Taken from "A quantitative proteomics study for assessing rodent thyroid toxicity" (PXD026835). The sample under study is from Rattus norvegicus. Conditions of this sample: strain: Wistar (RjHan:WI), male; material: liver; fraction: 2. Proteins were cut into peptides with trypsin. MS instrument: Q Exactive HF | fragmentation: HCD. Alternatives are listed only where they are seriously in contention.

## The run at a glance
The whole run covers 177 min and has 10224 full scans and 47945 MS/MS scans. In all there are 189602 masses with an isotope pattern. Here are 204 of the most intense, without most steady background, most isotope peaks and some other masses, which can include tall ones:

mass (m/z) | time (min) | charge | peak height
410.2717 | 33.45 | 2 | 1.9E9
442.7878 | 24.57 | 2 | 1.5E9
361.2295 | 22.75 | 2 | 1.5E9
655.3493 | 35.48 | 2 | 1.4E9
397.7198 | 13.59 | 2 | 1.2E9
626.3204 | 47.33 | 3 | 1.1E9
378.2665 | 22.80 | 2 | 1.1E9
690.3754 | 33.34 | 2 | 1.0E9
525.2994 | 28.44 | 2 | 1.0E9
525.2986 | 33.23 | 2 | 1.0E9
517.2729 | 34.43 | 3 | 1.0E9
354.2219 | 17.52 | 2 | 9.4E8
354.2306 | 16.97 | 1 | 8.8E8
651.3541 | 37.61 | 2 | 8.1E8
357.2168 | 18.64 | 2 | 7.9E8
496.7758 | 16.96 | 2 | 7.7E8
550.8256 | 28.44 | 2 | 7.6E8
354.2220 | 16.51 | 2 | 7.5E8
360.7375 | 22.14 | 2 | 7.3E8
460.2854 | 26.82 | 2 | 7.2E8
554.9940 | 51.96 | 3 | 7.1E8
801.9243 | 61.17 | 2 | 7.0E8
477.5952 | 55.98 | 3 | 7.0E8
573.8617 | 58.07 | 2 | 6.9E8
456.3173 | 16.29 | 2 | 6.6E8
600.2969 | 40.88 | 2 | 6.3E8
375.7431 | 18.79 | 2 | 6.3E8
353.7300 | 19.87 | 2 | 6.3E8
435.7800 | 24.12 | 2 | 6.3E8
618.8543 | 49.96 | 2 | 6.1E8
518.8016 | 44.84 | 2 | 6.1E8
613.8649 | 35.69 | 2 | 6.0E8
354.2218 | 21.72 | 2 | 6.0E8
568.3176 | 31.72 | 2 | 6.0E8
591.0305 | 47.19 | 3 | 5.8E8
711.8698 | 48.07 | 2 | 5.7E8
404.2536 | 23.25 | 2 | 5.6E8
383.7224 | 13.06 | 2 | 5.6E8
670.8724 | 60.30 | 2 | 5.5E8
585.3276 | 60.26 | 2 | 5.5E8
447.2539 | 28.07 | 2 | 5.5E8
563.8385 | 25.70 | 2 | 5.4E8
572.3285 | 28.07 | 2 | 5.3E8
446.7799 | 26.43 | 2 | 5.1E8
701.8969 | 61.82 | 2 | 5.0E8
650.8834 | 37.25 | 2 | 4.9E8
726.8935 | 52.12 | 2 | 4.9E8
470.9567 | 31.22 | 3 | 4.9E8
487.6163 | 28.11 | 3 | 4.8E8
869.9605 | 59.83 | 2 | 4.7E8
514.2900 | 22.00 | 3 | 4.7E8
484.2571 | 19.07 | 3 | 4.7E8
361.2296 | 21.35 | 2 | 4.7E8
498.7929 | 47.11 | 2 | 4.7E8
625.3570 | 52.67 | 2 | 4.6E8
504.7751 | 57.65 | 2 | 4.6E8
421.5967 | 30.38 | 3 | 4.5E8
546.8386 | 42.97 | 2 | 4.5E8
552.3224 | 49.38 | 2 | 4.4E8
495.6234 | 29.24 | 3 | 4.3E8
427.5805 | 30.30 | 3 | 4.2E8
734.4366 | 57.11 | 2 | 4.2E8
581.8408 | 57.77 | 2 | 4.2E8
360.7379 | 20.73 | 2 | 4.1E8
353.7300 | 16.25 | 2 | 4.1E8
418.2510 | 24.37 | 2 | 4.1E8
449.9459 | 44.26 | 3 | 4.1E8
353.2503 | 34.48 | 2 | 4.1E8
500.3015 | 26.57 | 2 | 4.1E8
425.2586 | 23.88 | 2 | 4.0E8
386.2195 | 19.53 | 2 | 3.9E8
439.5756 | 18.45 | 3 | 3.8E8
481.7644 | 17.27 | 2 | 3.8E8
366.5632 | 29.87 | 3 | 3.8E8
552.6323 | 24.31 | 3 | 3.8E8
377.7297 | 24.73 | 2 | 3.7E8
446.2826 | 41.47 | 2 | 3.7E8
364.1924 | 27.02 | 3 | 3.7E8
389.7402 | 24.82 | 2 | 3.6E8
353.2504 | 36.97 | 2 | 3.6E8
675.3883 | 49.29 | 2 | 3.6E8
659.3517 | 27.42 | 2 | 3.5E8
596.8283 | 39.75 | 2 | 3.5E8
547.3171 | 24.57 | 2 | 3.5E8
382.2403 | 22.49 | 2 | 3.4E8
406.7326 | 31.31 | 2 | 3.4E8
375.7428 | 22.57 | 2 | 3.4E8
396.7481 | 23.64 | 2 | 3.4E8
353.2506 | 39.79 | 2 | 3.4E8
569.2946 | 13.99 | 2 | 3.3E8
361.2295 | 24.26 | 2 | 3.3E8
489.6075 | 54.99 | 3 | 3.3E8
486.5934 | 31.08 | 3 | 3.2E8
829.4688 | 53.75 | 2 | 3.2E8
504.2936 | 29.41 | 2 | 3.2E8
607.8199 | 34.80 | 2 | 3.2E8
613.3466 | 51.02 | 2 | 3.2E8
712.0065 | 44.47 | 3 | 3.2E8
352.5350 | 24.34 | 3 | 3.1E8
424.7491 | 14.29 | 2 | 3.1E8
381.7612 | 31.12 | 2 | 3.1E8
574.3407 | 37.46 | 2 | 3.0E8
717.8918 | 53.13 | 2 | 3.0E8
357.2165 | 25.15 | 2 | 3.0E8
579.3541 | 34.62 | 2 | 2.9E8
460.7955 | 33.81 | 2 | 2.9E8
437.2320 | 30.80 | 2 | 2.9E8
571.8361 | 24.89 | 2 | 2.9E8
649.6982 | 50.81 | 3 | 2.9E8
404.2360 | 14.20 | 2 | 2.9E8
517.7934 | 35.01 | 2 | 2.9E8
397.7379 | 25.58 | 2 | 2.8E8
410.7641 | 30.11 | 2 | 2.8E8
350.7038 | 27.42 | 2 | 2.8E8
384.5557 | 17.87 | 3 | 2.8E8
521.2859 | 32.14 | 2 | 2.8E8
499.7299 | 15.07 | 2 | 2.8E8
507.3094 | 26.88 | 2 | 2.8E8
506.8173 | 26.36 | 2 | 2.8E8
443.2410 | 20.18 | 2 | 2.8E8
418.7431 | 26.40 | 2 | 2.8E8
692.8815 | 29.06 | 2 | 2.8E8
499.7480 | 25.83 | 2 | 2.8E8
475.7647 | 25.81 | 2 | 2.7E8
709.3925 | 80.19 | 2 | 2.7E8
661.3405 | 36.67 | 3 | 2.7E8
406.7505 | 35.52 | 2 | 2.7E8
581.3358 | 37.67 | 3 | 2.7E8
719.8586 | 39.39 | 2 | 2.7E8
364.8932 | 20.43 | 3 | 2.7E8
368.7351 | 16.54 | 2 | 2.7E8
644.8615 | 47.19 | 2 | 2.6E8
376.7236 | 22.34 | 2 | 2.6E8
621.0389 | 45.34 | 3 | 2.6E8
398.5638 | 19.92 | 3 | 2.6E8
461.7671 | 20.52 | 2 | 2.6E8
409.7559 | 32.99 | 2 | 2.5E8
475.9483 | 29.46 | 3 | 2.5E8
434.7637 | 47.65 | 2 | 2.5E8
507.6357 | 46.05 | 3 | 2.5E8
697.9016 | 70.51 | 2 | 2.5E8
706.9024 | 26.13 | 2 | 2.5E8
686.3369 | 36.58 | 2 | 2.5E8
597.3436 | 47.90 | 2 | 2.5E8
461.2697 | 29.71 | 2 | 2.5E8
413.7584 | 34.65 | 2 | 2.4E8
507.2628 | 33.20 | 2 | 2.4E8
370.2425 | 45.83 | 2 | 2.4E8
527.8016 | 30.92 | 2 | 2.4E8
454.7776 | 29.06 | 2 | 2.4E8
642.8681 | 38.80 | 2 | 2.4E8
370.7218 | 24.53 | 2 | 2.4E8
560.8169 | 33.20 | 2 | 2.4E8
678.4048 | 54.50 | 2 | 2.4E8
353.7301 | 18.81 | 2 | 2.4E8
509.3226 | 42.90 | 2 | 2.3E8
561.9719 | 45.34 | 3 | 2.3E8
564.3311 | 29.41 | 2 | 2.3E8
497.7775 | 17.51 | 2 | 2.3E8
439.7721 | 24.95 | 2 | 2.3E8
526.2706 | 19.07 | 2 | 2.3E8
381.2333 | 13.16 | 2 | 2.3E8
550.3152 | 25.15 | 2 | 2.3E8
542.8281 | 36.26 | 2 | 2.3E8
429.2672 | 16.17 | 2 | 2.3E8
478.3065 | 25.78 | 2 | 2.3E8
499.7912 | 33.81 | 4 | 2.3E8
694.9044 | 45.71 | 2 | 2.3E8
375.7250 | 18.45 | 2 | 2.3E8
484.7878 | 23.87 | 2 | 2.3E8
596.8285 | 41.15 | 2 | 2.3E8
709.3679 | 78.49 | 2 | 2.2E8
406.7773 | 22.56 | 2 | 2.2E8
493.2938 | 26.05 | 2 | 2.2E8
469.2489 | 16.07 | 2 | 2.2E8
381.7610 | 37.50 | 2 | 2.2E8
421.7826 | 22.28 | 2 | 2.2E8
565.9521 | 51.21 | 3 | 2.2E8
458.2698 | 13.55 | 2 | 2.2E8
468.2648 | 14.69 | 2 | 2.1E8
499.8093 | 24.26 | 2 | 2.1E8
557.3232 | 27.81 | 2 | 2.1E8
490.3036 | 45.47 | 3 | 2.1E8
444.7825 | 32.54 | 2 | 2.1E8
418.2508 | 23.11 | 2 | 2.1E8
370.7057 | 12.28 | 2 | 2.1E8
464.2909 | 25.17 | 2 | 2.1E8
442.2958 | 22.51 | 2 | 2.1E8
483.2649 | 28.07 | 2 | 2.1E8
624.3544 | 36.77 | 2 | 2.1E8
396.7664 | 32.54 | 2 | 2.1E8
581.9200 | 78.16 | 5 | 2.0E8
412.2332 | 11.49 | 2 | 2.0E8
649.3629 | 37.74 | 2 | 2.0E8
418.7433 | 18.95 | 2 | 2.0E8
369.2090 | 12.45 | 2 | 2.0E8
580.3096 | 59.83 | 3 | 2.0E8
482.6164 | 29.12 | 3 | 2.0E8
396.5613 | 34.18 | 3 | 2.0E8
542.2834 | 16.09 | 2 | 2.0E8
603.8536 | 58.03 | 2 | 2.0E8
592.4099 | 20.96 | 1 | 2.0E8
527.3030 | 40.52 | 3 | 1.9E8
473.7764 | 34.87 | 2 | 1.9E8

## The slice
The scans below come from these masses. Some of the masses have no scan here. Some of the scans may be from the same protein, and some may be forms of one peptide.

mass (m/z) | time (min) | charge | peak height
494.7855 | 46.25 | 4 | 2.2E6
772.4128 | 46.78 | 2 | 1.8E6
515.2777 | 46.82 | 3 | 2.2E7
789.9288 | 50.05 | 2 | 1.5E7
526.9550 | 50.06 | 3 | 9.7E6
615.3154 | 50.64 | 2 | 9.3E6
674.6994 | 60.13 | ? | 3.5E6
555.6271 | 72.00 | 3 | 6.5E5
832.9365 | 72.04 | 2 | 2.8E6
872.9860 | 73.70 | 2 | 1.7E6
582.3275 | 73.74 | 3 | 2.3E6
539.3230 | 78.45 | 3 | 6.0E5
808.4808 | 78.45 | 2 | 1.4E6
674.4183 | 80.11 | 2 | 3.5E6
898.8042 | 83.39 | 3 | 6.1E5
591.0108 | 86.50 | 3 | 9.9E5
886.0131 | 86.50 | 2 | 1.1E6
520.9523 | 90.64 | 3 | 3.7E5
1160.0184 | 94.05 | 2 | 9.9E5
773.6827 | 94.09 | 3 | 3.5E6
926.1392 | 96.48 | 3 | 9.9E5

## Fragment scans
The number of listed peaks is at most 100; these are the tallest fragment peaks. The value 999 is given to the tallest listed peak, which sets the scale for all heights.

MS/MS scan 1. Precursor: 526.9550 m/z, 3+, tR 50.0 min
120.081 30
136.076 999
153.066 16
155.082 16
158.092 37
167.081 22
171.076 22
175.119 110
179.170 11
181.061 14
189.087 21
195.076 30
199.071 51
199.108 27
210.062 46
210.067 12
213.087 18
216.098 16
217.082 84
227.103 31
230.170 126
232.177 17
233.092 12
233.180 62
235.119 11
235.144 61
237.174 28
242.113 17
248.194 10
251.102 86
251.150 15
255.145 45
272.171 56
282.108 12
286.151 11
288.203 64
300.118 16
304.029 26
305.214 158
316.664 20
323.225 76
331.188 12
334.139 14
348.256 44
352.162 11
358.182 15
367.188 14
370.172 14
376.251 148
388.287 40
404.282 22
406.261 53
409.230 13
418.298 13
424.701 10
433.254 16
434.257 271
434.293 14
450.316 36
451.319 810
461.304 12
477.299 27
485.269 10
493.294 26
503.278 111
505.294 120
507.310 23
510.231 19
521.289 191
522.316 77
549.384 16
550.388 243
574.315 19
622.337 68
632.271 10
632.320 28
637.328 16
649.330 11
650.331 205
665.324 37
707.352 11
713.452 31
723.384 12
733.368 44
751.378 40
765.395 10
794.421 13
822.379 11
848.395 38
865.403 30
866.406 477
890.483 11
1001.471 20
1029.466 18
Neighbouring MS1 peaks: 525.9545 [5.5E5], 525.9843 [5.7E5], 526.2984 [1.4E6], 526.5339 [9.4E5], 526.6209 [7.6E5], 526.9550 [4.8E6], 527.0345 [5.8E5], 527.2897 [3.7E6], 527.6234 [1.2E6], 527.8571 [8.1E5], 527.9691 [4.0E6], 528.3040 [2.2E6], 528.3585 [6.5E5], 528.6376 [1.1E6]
Peptide candidates: {"(tmtpro)-ESETDYVK(tmtpro)": "99%"}
What each peak is: 136.076 -> imm. Y, 451.319 -> y1, 866.406 -> b5, 434.257 -> b1, 550.388 -> y2, 650.331 -> b3, 521.289 -> b2, 305.214 -> tag ion, 503.278 -> b2-H2O, 217.082 -> int SE, 622.337 -> a3, 406.261 -> a1, 199.071 -> int SE-H2O, 733.368 -> b4-H2O, 751.378 -> b4, 848.395 -> b5-H2O, 713.452 -> y3, 632.320 -> b3-H2O, 493.294 -> a2, 189.087 -> int SE-CO, 1001.471 -> a6, 1029.466 -> b6, 434.293 -> y1-NH3, 723.384 -> a4

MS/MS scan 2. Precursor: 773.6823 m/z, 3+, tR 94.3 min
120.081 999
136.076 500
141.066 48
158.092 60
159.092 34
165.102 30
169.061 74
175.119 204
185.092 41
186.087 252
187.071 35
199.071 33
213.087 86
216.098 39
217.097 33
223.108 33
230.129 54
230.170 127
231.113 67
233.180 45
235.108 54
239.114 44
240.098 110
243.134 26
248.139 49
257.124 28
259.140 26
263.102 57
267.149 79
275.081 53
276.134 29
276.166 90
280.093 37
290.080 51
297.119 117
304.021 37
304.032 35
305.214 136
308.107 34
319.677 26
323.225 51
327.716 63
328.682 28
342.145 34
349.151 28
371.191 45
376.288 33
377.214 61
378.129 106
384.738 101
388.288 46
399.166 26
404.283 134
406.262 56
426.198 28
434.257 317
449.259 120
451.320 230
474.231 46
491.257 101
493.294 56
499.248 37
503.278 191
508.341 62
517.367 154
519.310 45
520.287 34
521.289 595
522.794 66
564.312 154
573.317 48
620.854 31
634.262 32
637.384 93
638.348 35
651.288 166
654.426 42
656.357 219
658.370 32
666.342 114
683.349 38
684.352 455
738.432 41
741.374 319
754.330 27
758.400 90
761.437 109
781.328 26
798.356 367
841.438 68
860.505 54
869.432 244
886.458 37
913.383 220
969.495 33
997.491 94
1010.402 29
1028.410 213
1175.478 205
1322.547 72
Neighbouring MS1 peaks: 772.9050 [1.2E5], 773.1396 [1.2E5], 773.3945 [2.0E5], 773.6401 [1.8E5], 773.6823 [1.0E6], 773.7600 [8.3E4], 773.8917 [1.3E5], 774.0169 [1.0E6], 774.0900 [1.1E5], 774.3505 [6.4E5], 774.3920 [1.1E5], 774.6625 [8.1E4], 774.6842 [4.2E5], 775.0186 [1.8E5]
Peptide candidates: {"(tmtpro)-ESYGQQFFDDFC(cam)NTTR": "99%"}
What each peak is: 120.081 -> imm. F, 521.289 -> b2, 136.076 -> imm. Y, 684.352 -> b3, 798.356 -> y6, 741.374 -> b4, 434.257 -> b1, 186.087 -> int GQ, 869.432 -> b5, 913.383 -> y7, 656.357 -> a3, 1028.410 -> y8, 1175.478 -> y9, 175.119 -> y1, 503.278 -> b2-H2O, 651.288 -> y5, 305.214 -> tag ion, 666.342 -> b3-H2O, 378.129 -> int FDD, 491.257 -> y4, 997.491 -> b6, 276.166 -> y2, 1322.547 -> y10, 841.438 -> a5, 377.214 -> y3, 158.092 -> y1-NH3, 263.102 -> int FD, 406.262 -> a1, 493.294 -> a2, 235.108 -> int FD-CO, 275.081 -> int C(cam)N, 248.139 -> int QF-CO, 474.231 -> y4-NH3, 216.098 -> int NT, 308.107 -> int FC(cam), 969.495 -> a6, 634.262 -> y5-NH3, 276.134 -> int QF, 1010.402 -> y8-H2O, 257.124 -> int QQ, 349.151 -> int YGQ, 259.140 -> y2-NH3, 781.328 -> y6-NH3

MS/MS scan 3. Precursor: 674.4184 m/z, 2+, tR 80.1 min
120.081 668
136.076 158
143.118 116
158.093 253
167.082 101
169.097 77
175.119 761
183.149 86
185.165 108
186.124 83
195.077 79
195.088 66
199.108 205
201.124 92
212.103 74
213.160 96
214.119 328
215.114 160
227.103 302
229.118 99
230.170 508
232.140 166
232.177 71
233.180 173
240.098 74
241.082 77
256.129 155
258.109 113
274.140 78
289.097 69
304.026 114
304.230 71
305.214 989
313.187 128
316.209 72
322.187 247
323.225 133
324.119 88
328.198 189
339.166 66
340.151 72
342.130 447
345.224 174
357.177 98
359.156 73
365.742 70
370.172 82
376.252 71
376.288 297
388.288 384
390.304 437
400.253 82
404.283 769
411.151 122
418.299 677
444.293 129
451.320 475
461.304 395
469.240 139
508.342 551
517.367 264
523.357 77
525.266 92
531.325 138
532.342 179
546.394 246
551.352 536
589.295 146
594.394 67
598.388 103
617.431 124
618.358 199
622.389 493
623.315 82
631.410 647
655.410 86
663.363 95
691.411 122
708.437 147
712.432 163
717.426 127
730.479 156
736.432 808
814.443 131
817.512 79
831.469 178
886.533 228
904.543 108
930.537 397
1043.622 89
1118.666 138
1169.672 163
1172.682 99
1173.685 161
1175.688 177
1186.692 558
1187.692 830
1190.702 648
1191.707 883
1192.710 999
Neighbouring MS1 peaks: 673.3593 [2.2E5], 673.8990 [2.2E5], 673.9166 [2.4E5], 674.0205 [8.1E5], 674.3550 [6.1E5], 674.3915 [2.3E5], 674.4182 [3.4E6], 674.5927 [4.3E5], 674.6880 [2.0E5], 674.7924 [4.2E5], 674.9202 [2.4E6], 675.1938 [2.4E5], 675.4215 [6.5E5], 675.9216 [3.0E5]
Peptide candidates: {"(tmtpro)-IVNVSSVLGR": "99%"}
What each peak is: 305.214 -> tag ion, 175.119 -> y1, 418.299 -> b1, 631.410 -> b3, 390.304 -> a1, 930.537 -> y9, 517.367 -> b2, 158.093 -> y1-NH3, 886.533 -> b6-H2O, 618.358 -> y6, 328.198 -> y3-NH3, 831.469 -> y8, 345.224 -> y3, 232.140 -> y2, 215.114 -> y2-NH3, 730.479 -> b4, 256.129 -> int VSS-H2O, 531.325 -> y5, 814.443 -> y8-NH3, 444.293 -> y4, 313.187 -> int VNV, 717.426 -> y7, 904.543 -> b6, 817.512 -> b5, 274.140 -> int VSS

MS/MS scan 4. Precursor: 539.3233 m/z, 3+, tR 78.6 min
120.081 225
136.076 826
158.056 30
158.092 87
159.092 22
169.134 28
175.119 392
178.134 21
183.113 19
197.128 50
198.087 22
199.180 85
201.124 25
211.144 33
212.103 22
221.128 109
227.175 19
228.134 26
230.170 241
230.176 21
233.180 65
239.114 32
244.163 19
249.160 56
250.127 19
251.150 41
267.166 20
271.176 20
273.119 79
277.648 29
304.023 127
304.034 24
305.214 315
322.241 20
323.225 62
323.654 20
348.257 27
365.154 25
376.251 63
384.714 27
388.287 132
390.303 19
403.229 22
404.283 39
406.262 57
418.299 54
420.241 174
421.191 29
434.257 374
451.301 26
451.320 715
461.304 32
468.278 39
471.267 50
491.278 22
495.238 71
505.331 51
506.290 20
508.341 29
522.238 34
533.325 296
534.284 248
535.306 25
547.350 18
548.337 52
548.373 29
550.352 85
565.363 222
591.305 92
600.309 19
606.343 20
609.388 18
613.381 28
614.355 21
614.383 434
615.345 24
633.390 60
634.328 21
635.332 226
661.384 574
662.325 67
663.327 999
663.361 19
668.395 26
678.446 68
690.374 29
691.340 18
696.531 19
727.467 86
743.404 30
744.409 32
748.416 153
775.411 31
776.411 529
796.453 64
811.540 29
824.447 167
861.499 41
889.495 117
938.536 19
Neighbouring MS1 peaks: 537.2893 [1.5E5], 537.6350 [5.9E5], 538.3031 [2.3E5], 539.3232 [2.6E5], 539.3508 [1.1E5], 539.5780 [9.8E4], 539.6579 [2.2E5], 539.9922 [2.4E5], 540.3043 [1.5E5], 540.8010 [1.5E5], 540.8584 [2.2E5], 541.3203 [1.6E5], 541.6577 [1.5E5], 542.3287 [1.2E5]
Peptide candidates: {"(tmtpro)-DNELLIYK(tmtpro)": "99%"}
What each peak is: 663.327 -> b3, 136.076 -> imm. Y, 451.320 -> y1, 776.411 -> b4, 614.383 -> y2, 305.214 -> tag ion, 533.325 -> precursor-H2O+++, 534.284 -> b2, 635.332 -> a3, 420.241 -> b1, 748.416 -> a4, 889.495 -> b5, 727.467 -> y3, 199.180 -> int LL-CO, 861.499 -> a5, 506.290 -> a2, 227.175 -> int LL

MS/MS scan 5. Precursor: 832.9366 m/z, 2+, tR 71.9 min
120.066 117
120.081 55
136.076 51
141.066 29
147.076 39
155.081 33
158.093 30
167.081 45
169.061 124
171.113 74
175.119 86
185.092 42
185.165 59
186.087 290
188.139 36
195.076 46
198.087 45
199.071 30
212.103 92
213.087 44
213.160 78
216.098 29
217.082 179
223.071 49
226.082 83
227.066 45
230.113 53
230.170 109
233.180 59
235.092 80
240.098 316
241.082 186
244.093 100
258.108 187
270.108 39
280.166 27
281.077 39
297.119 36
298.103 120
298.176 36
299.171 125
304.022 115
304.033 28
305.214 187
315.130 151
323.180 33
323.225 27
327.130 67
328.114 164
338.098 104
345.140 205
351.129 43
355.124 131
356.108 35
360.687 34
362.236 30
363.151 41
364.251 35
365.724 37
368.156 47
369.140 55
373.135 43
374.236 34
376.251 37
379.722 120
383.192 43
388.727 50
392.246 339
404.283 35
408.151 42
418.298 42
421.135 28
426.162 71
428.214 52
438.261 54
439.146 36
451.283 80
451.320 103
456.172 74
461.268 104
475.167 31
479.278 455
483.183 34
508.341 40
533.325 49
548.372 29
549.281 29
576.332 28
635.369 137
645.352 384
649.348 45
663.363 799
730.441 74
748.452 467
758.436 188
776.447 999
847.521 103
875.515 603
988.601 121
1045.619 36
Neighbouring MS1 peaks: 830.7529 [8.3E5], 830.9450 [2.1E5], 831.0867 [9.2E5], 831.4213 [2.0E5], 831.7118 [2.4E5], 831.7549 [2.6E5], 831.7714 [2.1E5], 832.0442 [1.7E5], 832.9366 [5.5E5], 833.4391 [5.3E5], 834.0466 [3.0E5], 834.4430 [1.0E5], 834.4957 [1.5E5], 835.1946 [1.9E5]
Peptide candidates: {"(tmtpro)-SSPSIVLGQEQDT": "99%"}
What each peak is: 776.447 -> b5, 663.363 -> b4, 875.515 -> b6, 748.452 -> a5, 479.278 -> b2, 645.352 -> b4-H2O, 392.246 -> b1, 240.098 -> int QE-H2O, 186.087 -> int GQ, 345.140 -> y3-H2O, 758.436 -> b5-H2O, 258.108 -> int QE, 305.214 -> tag ion, 217.082 -> y2-H2O, 315.130 -> int GQE, 635.369 -> a4, 355.124 -> int EQD-H2O, 299.171 -> int LGQ, 988.601 -> b7, 120.066 -> y1, 461.268 -> b2-H2O, 847.521 -> a6, 244.093 -> int QD, 235.092 -> y2, 451.283 -> a2, 213.160 -> int IV, 171.113 -> int LG, 185.165 -> int IV-CO, 230.113 -> int QE-CO, 428.214 -> int LGQE, 167.081 -> int SP-H2O, 373.135 -> int EQD, 185.092 -> int SP, 363.151 -> y3, 297.119 -> int GQE-H2O, 298.176 -> int PSI, 1045.619 -> b8, 364.251 -> a1, 475.167 -> y4-NH3, 158.093 -> int GQ-CO, 216.098 -> int QD-CO, 576.332 -> b3, 280.166 -> int PSI-H2O

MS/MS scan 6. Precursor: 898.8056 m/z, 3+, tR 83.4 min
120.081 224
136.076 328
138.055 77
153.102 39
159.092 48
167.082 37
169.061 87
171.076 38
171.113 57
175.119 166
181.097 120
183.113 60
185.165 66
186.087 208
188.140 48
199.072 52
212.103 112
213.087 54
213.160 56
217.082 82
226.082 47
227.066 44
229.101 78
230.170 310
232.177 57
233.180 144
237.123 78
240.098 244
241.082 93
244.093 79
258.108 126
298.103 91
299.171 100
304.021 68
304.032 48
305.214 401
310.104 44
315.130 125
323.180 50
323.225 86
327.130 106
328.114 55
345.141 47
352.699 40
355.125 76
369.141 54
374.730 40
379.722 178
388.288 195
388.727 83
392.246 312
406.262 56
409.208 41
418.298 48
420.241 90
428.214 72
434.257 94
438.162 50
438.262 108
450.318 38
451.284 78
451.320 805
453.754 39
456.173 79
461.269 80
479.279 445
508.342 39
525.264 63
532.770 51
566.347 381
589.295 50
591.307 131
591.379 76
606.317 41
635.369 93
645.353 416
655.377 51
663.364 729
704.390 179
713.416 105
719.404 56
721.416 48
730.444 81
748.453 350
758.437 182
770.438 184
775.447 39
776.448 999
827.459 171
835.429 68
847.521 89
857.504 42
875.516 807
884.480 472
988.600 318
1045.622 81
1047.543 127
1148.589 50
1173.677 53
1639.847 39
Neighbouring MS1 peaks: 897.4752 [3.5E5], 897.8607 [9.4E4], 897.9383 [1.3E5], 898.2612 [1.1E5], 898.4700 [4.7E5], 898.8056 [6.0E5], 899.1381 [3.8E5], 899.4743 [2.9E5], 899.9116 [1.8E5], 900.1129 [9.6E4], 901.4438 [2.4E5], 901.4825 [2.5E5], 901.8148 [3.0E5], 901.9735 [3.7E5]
Peptide candidates: {"(tmtpro)-SSPSIVLGQEQDTYGGGFDK(tmtpro) picked at isotope +1": "99%"}
What each peak is: 776.448 -> b5, 875.516 -> b6, 451.320 -> y1, 663.364 -> b4, 884.480 -> y6, 479.279 -> b2, 645.353 -> b4-H2O, 305.214 -> tag ion, 566.347 -> y2, 748.453 -> a5, 136.076 -> imm. Y, 988.600 -> b7, 392.246 -> b1, 240.098 -> int QE-H2O, 120.081 -> imm. F, 186.087 -> int GQ, 770.438 -> y4, 758.437 -> b5-H2O, 827.459 -> y5, 1047.543 -> y7, 258.108 -> int QE, 315.130 -> int GQE, 327.130 -> int QDT-H2O, 713.416 -> y3, 299.171 -> int LGQ, 635.369 -> a4, 847.521 -> a6, 217.082 -> int DT, 1045.622 -> b8, 461.269 -> b2-H2O, 244.093 -> int QD, 451.284 -> a2, 428.214 -> int LGQE, 185.165 -> int IV-CO, 171.113 -> int LG, 213.160 -> int IV, 1173.677 -> b9, 199.072 -> int DT-H2O, 1148.589 -> y8, 345.141 -> int QDT, 857.504 -> b6-H2O

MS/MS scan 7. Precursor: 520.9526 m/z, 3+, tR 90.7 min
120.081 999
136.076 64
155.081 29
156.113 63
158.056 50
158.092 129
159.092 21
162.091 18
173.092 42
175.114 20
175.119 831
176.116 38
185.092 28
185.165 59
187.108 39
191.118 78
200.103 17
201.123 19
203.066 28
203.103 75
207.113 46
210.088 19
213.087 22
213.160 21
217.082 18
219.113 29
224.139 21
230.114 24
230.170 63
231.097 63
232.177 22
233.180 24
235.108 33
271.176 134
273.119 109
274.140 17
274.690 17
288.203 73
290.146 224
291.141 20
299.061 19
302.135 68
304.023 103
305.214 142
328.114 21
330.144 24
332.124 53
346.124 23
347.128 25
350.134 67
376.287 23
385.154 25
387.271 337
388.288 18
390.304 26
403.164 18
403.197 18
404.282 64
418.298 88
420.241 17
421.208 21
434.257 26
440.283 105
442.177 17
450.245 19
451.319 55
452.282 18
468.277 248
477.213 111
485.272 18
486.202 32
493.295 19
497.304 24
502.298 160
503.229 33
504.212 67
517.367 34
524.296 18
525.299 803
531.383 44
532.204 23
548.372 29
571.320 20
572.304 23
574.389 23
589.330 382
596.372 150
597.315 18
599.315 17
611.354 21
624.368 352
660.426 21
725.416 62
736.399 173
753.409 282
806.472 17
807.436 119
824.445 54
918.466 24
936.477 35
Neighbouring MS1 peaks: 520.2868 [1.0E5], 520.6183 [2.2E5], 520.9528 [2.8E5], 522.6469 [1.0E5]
Peptide candidates: {"(tmtpro)-YGVEAFSDVLR picked at isotope +1": "99%"}
What each peak is: 120.081 -> imm. F, 175.119 -> y1, 525.299 -> b2, 589.330 -> y5, 624.368 -> b3, 387.271 -> y3, 753.409 -> b4, 468.277 -> b1, 736.399 -> y6, 502.298 -> y4, 596.372 -> a3, 305.214 -> tag ion, 271.176 -> y2-NH3, 158.092 -> y1-NH3, 807.436 -> y7, 440.283 -> a1, 191.118 -> int AF-CO, 288.203 -> y2, 302.135 -> int SDV, 350.134 -> int FSD, 136.076 -> imm. Y, 725.416 -> a4, 185.165 -> int VL-CO, 824.445 -> b5, 332.124 -> int FSD-H2O, 207.113 -> int FS-CO, 936.477 -> y8, 235.108 -> int FS, 219.113 -> int AF, 203.066 -> int SD, 497.304 -> a2, 918.466 -> y8-H2O, 572.304 -> y5-NH3, 213.160 -> int VL, 571.320 -> y5-H2O, 485.272 -> y4-NH3

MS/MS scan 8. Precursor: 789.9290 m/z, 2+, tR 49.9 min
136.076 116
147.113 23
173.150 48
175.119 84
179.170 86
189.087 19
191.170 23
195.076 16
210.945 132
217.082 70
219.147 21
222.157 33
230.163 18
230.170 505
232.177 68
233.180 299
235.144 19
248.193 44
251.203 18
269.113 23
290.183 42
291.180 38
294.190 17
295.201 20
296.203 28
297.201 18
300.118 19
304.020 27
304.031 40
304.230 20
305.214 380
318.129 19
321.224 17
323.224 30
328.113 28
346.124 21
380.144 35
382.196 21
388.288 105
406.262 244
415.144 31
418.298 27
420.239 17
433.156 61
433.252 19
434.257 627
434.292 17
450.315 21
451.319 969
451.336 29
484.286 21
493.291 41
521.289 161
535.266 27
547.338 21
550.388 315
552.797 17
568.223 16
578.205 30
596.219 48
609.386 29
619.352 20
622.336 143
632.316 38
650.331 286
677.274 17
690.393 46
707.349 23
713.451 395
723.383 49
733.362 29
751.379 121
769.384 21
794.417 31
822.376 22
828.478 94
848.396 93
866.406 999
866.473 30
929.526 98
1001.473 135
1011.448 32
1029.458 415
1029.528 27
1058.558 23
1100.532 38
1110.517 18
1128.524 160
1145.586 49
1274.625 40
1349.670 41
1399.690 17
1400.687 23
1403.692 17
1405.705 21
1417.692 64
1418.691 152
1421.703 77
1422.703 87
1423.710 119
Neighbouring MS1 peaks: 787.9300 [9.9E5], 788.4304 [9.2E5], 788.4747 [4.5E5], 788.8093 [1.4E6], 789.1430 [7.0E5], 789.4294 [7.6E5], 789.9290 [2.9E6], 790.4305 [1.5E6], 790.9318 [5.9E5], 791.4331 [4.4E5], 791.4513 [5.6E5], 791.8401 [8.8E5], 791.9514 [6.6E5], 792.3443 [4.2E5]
Same neutral mass as scan 1, at another charge and at about the same time. Recurring here: that scan's b1, b2, b3, b4, b5, y1, y2 and y3.
Peptide candidates: {"(tmtpro)-ESETDYVK(tmtpro)": "99%"}
What each peak is: 866.406 -> b5, 451.319 -> y1, 434.257 -> b1, 713.451 -> y3, 305.214 -> tag ion, 550.388 -> y2, 650.331 -> b3, 406.262 -> a1, 521.289 -> b2, 622.336 -> a3, 751.379 -> b4, 136.076 -> imm. Y, 929.526 -> y5, 828.478 -> y4, 848.396 -> b5-H2O, 217.082 -> int SE, 433.156 -> int SETD, 723.383 -> a4, 493.291 -> a2, 632.316 -> b3-H2O, 380.144 -> int TDY, 733.362 -> b4-H2O, 328.113 -> int ETD-H2O, 1058.558 -> y6, 346.124 -> int ETD, 300.118 -> int SET-H2O, 189.087 -> int SE-CO, 318.129 -> int SET, 1110.517 -> b7-H2O, 434.292 -> y1-NH3

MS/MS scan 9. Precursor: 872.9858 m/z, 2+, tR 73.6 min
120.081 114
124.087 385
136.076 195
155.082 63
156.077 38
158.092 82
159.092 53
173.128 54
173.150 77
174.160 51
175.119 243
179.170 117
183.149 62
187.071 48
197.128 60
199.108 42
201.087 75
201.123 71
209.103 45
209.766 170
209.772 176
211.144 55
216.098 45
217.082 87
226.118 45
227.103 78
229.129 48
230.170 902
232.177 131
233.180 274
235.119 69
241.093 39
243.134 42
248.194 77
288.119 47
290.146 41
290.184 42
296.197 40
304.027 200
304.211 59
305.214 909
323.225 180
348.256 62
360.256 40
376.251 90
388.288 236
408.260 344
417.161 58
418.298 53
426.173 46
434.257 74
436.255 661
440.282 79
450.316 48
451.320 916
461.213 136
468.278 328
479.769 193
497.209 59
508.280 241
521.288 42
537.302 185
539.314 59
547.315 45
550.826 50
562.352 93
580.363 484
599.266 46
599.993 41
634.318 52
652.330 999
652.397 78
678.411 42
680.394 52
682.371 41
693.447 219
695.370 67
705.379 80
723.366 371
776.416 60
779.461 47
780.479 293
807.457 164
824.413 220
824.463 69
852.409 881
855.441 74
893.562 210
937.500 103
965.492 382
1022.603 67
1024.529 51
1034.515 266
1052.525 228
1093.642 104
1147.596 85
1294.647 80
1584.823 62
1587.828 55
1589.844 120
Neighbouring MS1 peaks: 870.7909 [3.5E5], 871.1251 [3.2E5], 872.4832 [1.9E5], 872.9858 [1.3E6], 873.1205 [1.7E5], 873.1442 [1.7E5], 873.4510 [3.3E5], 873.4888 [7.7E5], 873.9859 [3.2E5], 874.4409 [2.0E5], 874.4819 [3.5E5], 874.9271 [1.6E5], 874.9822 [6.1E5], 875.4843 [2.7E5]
Peptide candidates: {"(tmtpro)-MTDAELSIEK(tmtpro)": "99%"}
What each peak is: 652.330 -> b3, 451.320 -> y1, 305.214 -> tag ion, 852.409 -> b5, 436.255 -> b1, 580.363 -> y2, 965.492 -> b6, 723.366 -> b4, 408.260 -> a1, 780.479 -> y4, 1034.515 -> b7-H2O, 1052.525 -> b7, 824.413 -> a5, 693.447 -> y3, 893.562 -> y5, 537.302 -> b2, 1093.642 -> y7, 937.500 -> a6, 562.352 -> y2-H2O, 217.082 -> int TD, 1147.596 -> b8-H2O, 1294.647 -> b9, 201.087 -> int AE, 201.123 -> int LS, 695.370 -> a4, 1022.603 -> y6, 417.161 -> int TDAE, 173.128 -> int LS-CO, 634.318 -> b3-H2O, 1024.529 -> a7, 187.071 -> int DA, 288.119 -> int TDA, 243.134 -> int EL

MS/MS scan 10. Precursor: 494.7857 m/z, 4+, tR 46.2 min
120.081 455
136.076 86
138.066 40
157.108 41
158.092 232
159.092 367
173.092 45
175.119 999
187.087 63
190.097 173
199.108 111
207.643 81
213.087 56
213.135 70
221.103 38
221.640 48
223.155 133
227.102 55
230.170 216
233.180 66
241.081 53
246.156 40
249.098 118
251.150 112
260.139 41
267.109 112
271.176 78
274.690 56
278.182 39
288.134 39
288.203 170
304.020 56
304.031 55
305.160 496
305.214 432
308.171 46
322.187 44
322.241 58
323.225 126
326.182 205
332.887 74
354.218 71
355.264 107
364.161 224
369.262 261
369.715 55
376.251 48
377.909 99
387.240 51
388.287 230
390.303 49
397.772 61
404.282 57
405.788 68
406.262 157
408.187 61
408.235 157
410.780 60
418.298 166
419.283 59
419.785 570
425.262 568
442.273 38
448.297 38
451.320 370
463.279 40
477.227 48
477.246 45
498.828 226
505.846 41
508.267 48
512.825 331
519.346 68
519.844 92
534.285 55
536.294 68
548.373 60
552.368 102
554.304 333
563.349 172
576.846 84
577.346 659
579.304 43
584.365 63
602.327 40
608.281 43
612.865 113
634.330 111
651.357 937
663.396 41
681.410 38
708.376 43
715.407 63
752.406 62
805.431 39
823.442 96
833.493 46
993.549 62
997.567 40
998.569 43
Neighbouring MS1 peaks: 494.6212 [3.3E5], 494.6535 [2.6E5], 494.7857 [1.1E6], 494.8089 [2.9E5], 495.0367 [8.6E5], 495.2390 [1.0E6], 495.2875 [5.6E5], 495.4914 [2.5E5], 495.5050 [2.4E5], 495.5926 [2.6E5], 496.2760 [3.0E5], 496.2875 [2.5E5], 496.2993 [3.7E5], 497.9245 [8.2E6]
Peptide candidates: {"(tmtpro)-K(tmtpro)TWEATPEHIR": "99%"}
What each peak is: 175.119 -> y1, 651.357 -> y5, 577.346 -> b4++, 419.785 -> b2++, 425.262 -> y3, 305.214 -> tag ion, 159.092 -> imm. W, 554.304 -> y4, 512.825 -> b3++, 369.262 -> b1++, 158.092 -> y1-NH3, 364.161 -> int PEH, 326.182 -> y5++, 288.203 -> y2, 408.235 -> y3-NH3, 223.155 -> int HI-CO, 249.098 -> int EH-H2O, 612.865 -> b5++, 251.150 -> int HI, 267.109 -> int EH, 199.108 -> int TP, 634.330 -> y5-NH3, 823.442 -> y7, 271.176 -> y2-NH3, 213.135 -> y3++, 536.294 -> y4-H2O, 752.406 -> y6, 410.780 -> b2-H2O++, 227.102 -> int PE, 173.092 -> int AT, 477.246 -> int PEHI, 157.108 -> y1-H2O, 260.139 -> int TW-CO, 288.134 -> int TW, 805.431 -> y7-H2O

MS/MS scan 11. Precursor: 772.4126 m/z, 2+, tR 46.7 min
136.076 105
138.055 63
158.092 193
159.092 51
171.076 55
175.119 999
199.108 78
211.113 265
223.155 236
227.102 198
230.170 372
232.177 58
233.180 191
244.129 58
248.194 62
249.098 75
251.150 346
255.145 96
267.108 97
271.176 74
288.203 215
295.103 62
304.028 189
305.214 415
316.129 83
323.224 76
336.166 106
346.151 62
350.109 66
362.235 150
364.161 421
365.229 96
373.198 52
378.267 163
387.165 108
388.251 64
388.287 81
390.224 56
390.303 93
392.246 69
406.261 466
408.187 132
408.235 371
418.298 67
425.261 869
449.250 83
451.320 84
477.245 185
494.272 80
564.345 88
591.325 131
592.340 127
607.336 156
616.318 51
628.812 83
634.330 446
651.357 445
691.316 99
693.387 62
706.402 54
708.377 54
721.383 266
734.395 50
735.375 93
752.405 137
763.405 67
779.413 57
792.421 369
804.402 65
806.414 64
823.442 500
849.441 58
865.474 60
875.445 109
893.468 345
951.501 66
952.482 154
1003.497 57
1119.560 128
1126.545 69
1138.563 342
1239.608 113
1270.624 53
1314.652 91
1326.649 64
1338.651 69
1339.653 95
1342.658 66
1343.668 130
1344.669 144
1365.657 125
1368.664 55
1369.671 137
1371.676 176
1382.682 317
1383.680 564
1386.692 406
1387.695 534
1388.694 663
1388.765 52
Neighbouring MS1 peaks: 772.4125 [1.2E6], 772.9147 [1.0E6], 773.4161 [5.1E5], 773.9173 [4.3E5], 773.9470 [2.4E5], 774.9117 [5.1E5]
Compared with scan 10, the neutral mass is about 432.30 Da lighter. The peaks in common include that scan's y1, y2, y3, y5, y6 and y7.
Peptide candidates: {"(tmtpro)-TWEATPEHIR": "99%"}
What each peak is: 175.119 -> y1, 425.261 -> y3, 823.442 -> y7, 406.261 -> b1, 634.330 -> y5-NH3, 651.357 -> y5, 364.161 -> int PEH, 305.214 -> tag ion, 408.235 -> y3-NH3, 792.421 -> b4, 251.150 -> int HI, 893.468 -> b5, 1138.563 -> y9, 721.383 -> b3, 223.155 -> int HI-CO, 288.203 -> y2, 227.102 -> int PE, 158.092 -> y1-NH3, 477.245 -> int PEHI, 378.267 -> a1, 952.482 -> y8, 752.405 -> y6, 1119.560 -> b7, 592.340 -> b2, 387.165 -> int WEA, 267.108 -> int EH, 735.375 -> y6-NH3, 564.345 -> a2, 628.812 -> b8++, 316.129 -> int WE, 199.108 -> int TP, 249.098 -> int EH-H2O, 271.176 -> y2-NH3, 763.405 -> precursor-H2O++, 806.414 -> y7-NH3, 693.387 -> a3, 346.151 -> int PEH-H2O, 865.474 -> a5, 159.092 -> imm. W, 734.395 -> y6-H2O

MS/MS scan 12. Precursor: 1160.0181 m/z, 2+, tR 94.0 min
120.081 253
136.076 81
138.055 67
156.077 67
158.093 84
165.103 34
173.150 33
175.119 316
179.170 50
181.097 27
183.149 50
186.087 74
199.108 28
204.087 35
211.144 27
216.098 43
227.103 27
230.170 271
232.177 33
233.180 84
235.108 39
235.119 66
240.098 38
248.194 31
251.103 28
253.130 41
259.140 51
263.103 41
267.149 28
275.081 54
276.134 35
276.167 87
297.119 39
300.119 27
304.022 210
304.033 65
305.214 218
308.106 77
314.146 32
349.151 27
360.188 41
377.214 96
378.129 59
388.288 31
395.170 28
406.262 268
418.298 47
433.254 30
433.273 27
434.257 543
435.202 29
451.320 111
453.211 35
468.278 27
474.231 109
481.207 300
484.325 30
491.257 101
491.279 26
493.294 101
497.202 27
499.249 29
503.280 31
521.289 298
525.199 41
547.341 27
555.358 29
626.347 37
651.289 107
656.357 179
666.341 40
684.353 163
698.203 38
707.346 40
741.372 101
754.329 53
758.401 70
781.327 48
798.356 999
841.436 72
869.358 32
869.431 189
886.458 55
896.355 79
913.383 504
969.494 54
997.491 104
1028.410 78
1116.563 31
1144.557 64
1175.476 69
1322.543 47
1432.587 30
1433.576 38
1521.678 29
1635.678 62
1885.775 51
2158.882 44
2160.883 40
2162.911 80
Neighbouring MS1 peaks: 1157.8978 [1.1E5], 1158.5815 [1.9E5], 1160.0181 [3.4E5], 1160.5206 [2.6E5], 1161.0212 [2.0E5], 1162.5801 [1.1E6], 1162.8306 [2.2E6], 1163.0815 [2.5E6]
Same neutral mass as scan 2, in a different charge state and at about the same time. Shared peaks include scan 2's y3, y4, y5, y6, y7, y8, y9 and y10.
Peptide candidates: {"(tmtpro)-ESYGQQFFDDFC(cam)NTTR": "99%"}
What each peak is: 798.356 -> y6, 434.257 -> b1, 913.383 -> y7, 175.119 -> y1, 521.289 -> b2, 406.262 -> a1, 120.081 -> imm. F, 305.214 -> tag ion, 869.431 -> b5, 656.357 -> a3, 684.353 -> b3, 474.231 -> y4-NH3, 651.289 -> y5, 997.491 -> b6, 493.294 -> a2, 741.372 -> b4, 491.257 -> y4, 377.214 -> y3, 276.167 -> y2, 158.093 -> y1-NH3, 136.076 -> imm. Y, 896.355 -> y7-NH3, 1028.410 -> y8, 308.106 -> int FC(cam), 186.087 -> int GQ, 841.436 -> a5, 1175.476 -> y9, 1144.557 -> b7, 1635.678 -> y13, 378.129 -> int FDD, 969.494 -> a6, 275.081 -> int C(cam)N, 259.140 -> y2-NH3, 1885.775 -> y15, 781.327 -> y6-NH3, 1322.543 -> y10, 216.098 -> int NT, 525.199 -> int FFDD, 263.103 -> int FD, 360.188 -> y3-NH3, 666.341 -> b3-H2O, 235.108 -> int FD-CO, 1433.576 -> y11-NH3, 276.134 -> int QF, 314.146 -> int GQQ, 1116.563 -> a7, 503.280 -> b2-H2O, 1432.587 -> y11-H2O, 1521.678 -> b10, 251.103 -> int SY, 349.151 -> int YGQ

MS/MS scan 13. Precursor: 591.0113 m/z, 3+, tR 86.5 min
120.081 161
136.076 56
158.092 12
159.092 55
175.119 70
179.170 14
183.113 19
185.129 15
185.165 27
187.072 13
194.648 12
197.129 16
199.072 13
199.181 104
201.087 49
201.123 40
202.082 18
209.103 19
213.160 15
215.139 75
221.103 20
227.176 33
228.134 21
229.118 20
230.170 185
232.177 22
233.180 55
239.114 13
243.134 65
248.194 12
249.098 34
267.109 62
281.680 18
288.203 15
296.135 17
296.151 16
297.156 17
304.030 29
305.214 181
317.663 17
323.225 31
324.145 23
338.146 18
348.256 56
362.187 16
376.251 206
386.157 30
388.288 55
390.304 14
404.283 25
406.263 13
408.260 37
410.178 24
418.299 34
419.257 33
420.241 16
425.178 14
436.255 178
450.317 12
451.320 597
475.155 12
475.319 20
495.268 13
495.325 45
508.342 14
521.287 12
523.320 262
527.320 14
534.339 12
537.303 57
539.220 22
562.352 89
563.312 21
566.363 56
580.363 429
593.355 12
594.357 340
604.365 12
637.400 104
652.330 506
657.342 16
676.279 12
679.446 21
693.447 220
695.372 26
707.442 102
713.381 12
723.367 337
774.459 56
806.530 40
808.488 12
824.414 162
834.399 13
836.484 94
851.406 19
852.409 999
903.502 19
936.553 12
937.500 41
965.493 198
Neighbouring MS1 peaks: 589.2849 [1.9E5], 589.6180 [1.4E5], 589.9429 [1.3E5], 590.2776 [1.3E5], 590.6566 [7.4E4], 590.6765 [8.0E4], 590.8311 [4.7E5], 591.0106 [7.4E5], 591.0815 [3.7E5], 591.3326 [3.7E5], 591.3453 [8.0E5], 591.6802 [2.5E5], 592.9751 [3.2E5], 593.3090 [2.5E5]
Peptide candidates: {"(tmtpro)-MTDAELIIEK(tmtpro)": "99%"}
What each peak is: 852.409 -> b5, 451.320 -> y1, 652.330 -> b3, 580.363 -> y2, 723.367 -> b4, 693.447 -> y3, 965.493 -> b6, 305.214 -> tag ion, 436.255 -> b1, 824.414 -> a5, 199.181 -> int LI-CO, 562.352 -> y2-H2O, 215.139 -> int EL-CO, 243.134 -> int EL, 537.303 -> b2, 201.087 -> int AE, 937.500 -> a6, 806.530 -> y4, 408.260 -> a1, 227.176 -> int LI, 695.372 -> a4, 281.680 -> y2-H2O++, 187.072 -> int DA, 834.399 -> b5-H2O

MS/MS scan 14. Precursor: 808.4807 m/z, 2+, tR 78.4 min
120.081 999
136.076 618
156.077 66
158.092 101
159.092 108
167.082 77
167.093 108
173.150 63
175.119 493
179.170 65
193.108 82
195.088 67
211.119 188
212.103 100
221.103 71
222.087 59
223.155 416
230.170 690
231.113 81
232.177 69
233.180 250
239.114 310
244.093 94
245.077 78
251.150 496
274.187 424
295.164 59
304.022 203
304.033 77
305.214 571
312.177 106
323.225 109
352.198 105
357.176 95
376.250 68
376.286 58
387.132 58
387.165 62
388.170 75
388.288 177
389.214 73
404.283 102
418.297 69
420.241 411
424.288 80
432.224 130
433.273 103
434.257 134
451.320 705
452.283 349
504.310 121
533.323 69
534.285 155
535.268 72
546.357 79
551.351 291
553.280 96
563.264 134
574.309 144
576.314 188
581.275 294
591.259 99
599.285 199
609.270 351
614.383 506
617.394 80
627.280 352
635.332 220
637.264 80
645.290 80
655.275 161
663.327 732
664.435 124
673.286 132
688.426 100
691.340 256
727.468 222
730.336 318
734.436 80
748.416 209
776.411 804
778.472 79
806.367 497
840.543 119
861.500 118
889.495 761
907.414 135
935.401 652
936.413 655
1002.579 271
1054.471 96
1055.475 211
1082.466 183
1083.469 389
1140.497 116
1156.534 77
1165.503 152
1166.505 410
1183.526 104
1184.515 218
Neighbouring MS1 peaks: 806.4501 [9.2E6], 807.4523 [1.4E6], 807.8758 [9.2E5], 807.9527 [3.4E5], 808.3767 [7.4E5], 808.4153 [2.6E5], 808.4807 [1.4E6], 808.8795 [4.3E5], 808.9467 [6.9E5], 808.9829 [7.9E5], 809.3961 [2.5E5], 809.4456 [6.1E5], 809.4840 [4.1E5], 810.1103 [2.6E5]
Same neutral mass as scan 4, in a different charge state and at about the same time. Shared peaks include that scan's b1, b2, b3, b4, b5, y1, y2 and y3.
Peptide candidates: {"(tmtpro)-DNELLIYK(tmtpro)": "99%"}
What each peak is: 776.411 -> b4, 889.495 -> b5, 663.327 -> b3, 451.320 -> y1, 136.076 -> imm. Y, 305.214 -> tag ion, 614.383 -> y2, 420.241 -> b1, 1002.579 -> b6, 727.468 -> y3, 635.332 -> a3, 748.416 -> a4, 534.285 -> b2, 840.543 -> y4, 861.500 -> a5, 357.176 -> int NEL

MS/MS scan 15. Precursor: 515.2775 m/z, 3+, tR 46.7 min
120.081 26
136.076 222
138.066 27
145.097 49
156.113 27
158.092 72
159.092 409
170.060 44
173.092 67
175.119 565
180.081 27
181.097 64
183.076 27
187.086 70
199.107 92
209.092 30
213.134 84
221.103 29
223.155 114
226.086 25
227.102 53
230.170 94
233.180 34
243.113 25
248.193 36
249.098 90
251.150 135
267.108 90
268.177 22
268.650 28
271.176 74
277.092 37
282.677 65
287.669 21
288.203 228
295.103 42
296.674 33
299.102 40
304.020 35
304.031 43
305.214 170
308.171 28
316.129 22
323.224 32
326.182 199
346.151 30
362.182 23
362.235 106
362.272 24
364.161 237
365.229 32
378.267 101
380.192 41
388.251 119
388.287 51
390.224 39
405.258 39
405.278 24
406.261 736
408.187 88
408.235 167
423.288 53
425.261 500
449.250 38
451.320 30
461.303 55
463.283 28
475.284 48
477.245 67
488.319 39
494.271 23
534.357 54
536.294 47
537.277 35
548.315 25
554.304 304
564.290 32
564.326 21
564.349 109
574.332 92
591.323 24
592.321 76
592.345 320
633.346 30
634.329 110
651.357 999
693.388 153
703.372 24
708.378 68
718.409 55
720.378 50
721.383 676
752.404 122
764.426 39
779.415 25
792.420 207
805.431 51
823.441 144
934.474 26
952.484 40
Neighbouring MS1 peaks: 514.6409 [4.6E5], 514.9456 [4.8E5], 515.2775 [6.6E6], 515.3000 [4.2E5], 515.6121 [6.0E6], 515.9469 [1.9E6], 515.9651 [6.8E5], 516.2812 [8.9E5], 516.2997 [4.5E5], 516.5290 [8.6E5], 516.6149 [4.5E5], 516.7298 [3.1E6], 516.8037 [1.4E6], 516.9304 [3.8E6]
The same neutral mass as scan 11, in a different charge state and at about the same time. The peaks in common include scan 11's b4, y1, y2, y3, y5, y6, y7 and y8.
Peptide candidates: {"(tmtpro)-TWEATPEHIR": "99%"}
What each peak is: 651.357 -> y5, 406.261 -> b1, 721.383 -> b3, 175.119 -> y1, 425.261 -> y3, 159.092 -> imm. W, 592.345 -> b2, 554.304 -> y4, 364.161 -> int PEH, 288.203 -> y2, 792.420 -> b4, 326.182 -> y5++, 305.214 -> tag ion, 408.235 -> y3-NH3, 693.388 -> a3, 823.441 -> y7, 251.150 -> int HI, 752.404 -> y6, 223.155 -> int HI-CO, 634.329 -> y5-NH3, 564.349 -> a2, 378.267 -> a1, 574.332 -> b2-H2O, 199.107 -> int TP, 267.108 -> int EH, 249.098 -> int EH-H2O, 213.134 -> y3++, 271.176 -> y2-NH3, 158.092 -> y1-NH3, 173.092 -> int AT, 477.245 -> int PEHI, 181.097 -> int TP-H2O, 227.102 -> int PE, 805.431 -> y7-H2O, 145.097 -> int AT-CO, 536.294 -> y4-H2O, 380.192 -> y9+++, 952.484 -> y8, 764.426 -> a4, 537.277 -> y4-NH3, 346.151 -> int PEH-H2O, 633.346 -> y5-H2O, 209.092 -> int PE-H2O, 268.650 -> y4-H2O++, 934.474 -> y8-H2O, 703.372 -> b3-H2O, 316.129 -> int WE

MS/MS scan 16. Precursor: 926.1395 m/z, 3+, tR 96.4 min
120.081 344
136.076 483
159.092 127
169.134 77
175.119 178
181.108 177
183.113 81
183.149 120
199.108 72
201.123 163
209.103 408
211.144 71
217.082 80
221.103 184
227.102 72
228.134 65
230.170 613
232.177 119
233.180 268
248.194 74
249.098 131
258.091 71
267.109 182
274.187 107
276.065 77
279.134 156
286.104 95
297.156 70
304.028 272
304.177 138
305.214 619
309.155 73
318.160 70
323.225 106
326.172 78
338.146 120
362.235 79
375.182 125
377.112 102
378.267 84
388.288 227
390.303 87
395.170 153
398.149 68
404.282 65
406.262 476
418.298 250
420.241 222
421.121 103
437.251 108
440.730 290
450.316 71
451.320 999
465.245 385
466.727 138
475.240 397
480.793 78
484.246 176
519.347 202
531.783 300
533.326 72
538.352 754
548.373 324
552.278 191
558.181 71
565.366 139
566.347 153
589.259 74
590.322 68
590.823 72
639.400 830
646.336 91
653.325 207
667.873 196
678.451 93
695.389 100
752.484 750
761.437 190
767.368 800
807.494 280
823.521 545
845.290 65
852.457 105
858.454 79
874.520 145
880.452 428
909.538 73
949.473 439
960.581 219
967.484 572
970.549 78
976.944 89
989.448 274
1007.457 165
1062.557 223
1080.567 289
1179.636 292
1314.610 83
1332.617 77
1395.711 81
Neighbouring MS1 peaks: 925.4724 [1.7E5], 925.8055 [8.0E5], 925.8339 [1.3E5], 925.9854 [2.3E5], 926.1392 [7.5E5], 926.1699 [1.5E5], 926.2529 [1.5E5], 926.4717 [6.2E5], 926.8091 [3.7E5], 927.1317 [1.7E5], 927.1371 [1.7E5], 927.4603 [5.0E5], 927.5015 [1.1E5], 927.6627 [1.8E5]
Peptide candidates: {"(tmtpro)-C(cam)STNLSLVTDC(cam)MEHALTSK(tmtpro) picked at isotope +1": "99%"}
What each peak is: 451.320 -> y1, 639.400 -> y3, 767.368 -> b4, 538.352 -> y2, 752.484 -> y4, 305.214 -> tag ion, 967.484 -> b6, 823.521 -> y5, 949.473 -> b6-H2O, 880.452 -> b5, 465.245 -> b1, 1179.636 -> b8, 1080.567 -> b7, 1062.557 -> b7-H2O, 960.581 -> y6, 653.325 -> b3, 552.278 -> b2, 338.146 -> int EHA, 437.251 -> a1, 852.457 -> a5, 421.121 -> int C(cam)ME, 377.112 -> int TDC(cam), 976.944 -> b14++, 1395.711 -> b10, 480.793 -> y6++, 558.181 -> int C(cam)MEH, 398.149 -> int MEH

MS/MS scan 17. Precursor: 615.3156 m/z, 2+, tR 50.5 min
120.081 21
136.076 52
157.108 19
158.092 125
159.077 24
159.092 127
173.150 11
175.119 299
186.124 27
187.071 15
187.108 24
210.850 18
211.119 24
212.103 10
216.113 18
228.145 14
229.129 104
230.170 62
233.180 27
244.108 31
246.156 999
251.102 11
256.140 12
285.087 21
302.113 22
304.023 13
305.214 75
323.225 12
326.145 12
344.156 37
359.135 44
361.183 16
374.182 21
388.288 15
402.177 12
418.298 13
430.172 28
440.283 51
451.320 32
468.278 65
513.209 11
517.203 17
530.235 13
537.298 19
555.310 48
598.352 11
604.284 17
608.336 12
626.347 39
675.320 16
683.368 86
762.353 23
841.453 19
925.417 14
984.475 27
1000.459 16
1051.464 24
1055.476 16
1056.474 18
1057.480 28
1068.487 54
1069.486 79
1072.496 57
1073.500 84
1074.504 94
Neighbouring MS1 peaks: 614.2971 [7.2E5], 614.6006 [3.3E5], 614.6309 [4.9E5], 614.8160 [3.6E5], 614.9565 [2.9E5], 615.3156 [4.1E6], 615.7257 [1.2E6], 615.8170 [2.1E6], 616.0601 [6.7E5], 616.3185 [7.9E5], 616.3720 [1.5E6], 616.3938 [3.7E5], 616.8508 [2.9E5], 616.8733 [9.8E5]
Peptide candidates: {"(tmtpro)-YSAGWDAR": "99%"}
What each peak is: 246.156 -> y2, 175.119 -> y1, 159.092 -> imm. W, 158.092 -> y1-NH3, 229.129 -> y2-NH3, 683.368 -> b4, 305.214 -> tag ion, 468.278 -> b1, 136.076 -> imm. Y, 440.283 -> a1, 555.310 -> b2, 359.135 -> int GWD, 626.347 -> b3, 344.156 -> y3-NH3, 244.108 -> int GW, 430.172 -> int AGWD, 984.475 -> b6, 159.077 -> int SA, 762.353 -> y7, 302.113 -> int WD, 157.108 -> y1-H2O, 537.298 -> b2-H2O, 216.113 -> int GW-CO, 604.284 -> y5, 675.320 -> y6, 361.183 -> y3, 187.071 -> int DA, 228.145 -> y2-H2O, 530.235 -> y4-NH3, 608.336 -> b3-H2O, 402.177 -> int SAGW, 598.352 -> a3

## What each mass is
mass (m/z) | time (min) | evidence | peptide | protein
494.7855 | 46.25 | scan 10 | (tmtpro)-K(tmtpro)TWEATPEHIR | Hsd17b6
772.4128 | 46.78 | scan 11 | (tmtpro)-TWEATPEHIR | Hsd17b6
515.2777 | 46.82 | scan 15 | (tmtpro)-TWEATPEHIR | Hsd17b6
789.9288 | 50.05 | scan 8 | (tmtpro)-ESETDYVK(tmtpro) | Apcs
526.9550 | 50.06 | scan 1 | (tmtpro)-ESETDYVK(tmtpro) | Apcs
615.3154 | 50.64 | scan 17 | (tmtpro)-YSAGWDAR | Hsd17b6
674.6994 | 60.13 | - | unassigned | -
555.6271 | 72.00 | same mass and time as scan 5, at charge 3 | (tmtpro)-SSPSIVLGQEQDT | Apcs
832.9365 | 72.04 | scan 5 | (tmtpro)-SSPSIVLGQEQDT | Apcs
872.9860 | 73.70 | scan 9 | (tmtpro)-MTDAELSIEK(tmtpro) | a variant or close relative of Hsd17b6
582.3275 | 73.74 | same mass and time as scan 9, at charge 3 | (tmtpro)-MTDAELSIEK(tmtpro) | a variant or close relative of Hsd17b6
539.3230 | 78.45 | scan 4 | (tmtpro)-DNELLIYK(tmtpro) | Apcs
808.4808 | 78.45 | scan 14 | (tmtpro)-DNELLIYK(tmtpro) | Apcs
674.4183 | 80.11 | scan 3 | (tmtpro)-IVNVSSVLGR | Hsd17b6
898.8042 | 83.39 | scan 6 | (tmtpro)-SSPSIVLGQEQDTYGGGFDK(tmtpro) picked at isotope +1 | Apcs
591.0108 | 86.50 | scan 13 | (tmtpro)-MTDAELIIEK(tmtpro) | Hsd17b6
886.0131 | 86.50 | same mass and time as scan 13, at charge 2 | (tmtpro)-MTDAELIIEK(tmtpro) | Hsd17b6
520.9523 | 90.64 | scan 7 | (tmtpro)-YGVEAFSDVLR picked at isotope +1 | Hsd17b6
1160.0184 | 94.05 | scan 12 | (tmtpro)-ESYGQQFFDDFC(cam)NTTR | Hsd17b6
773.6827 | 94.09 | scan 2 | (tmtpro)-ESYGQQFFDDFC(cam)NTTR | Hsd17b6
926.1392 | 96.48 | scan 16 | (tmtpro)-C(cam)STNLSLVTDC(cam)MEHALTSK(tmtpro) picked at isotope +1 | Hsd17b6

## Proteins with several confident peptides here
- Scans 1, 4, 5, 6, 8 and 14: 4 peptides of Serum amyloid P-component (Apcs, P23680). These scans cover residues 34-41, 78-85 and 147-166 of its 228 residues.
- Scans 2, 3, 7, 9, 10, 11, 12, 13, 15, 16 and 17: 9 peptides of 17-beta-hydroxysteroid dehydrogenase type 6 (Hsd17b6, O54753) or of its close relatives.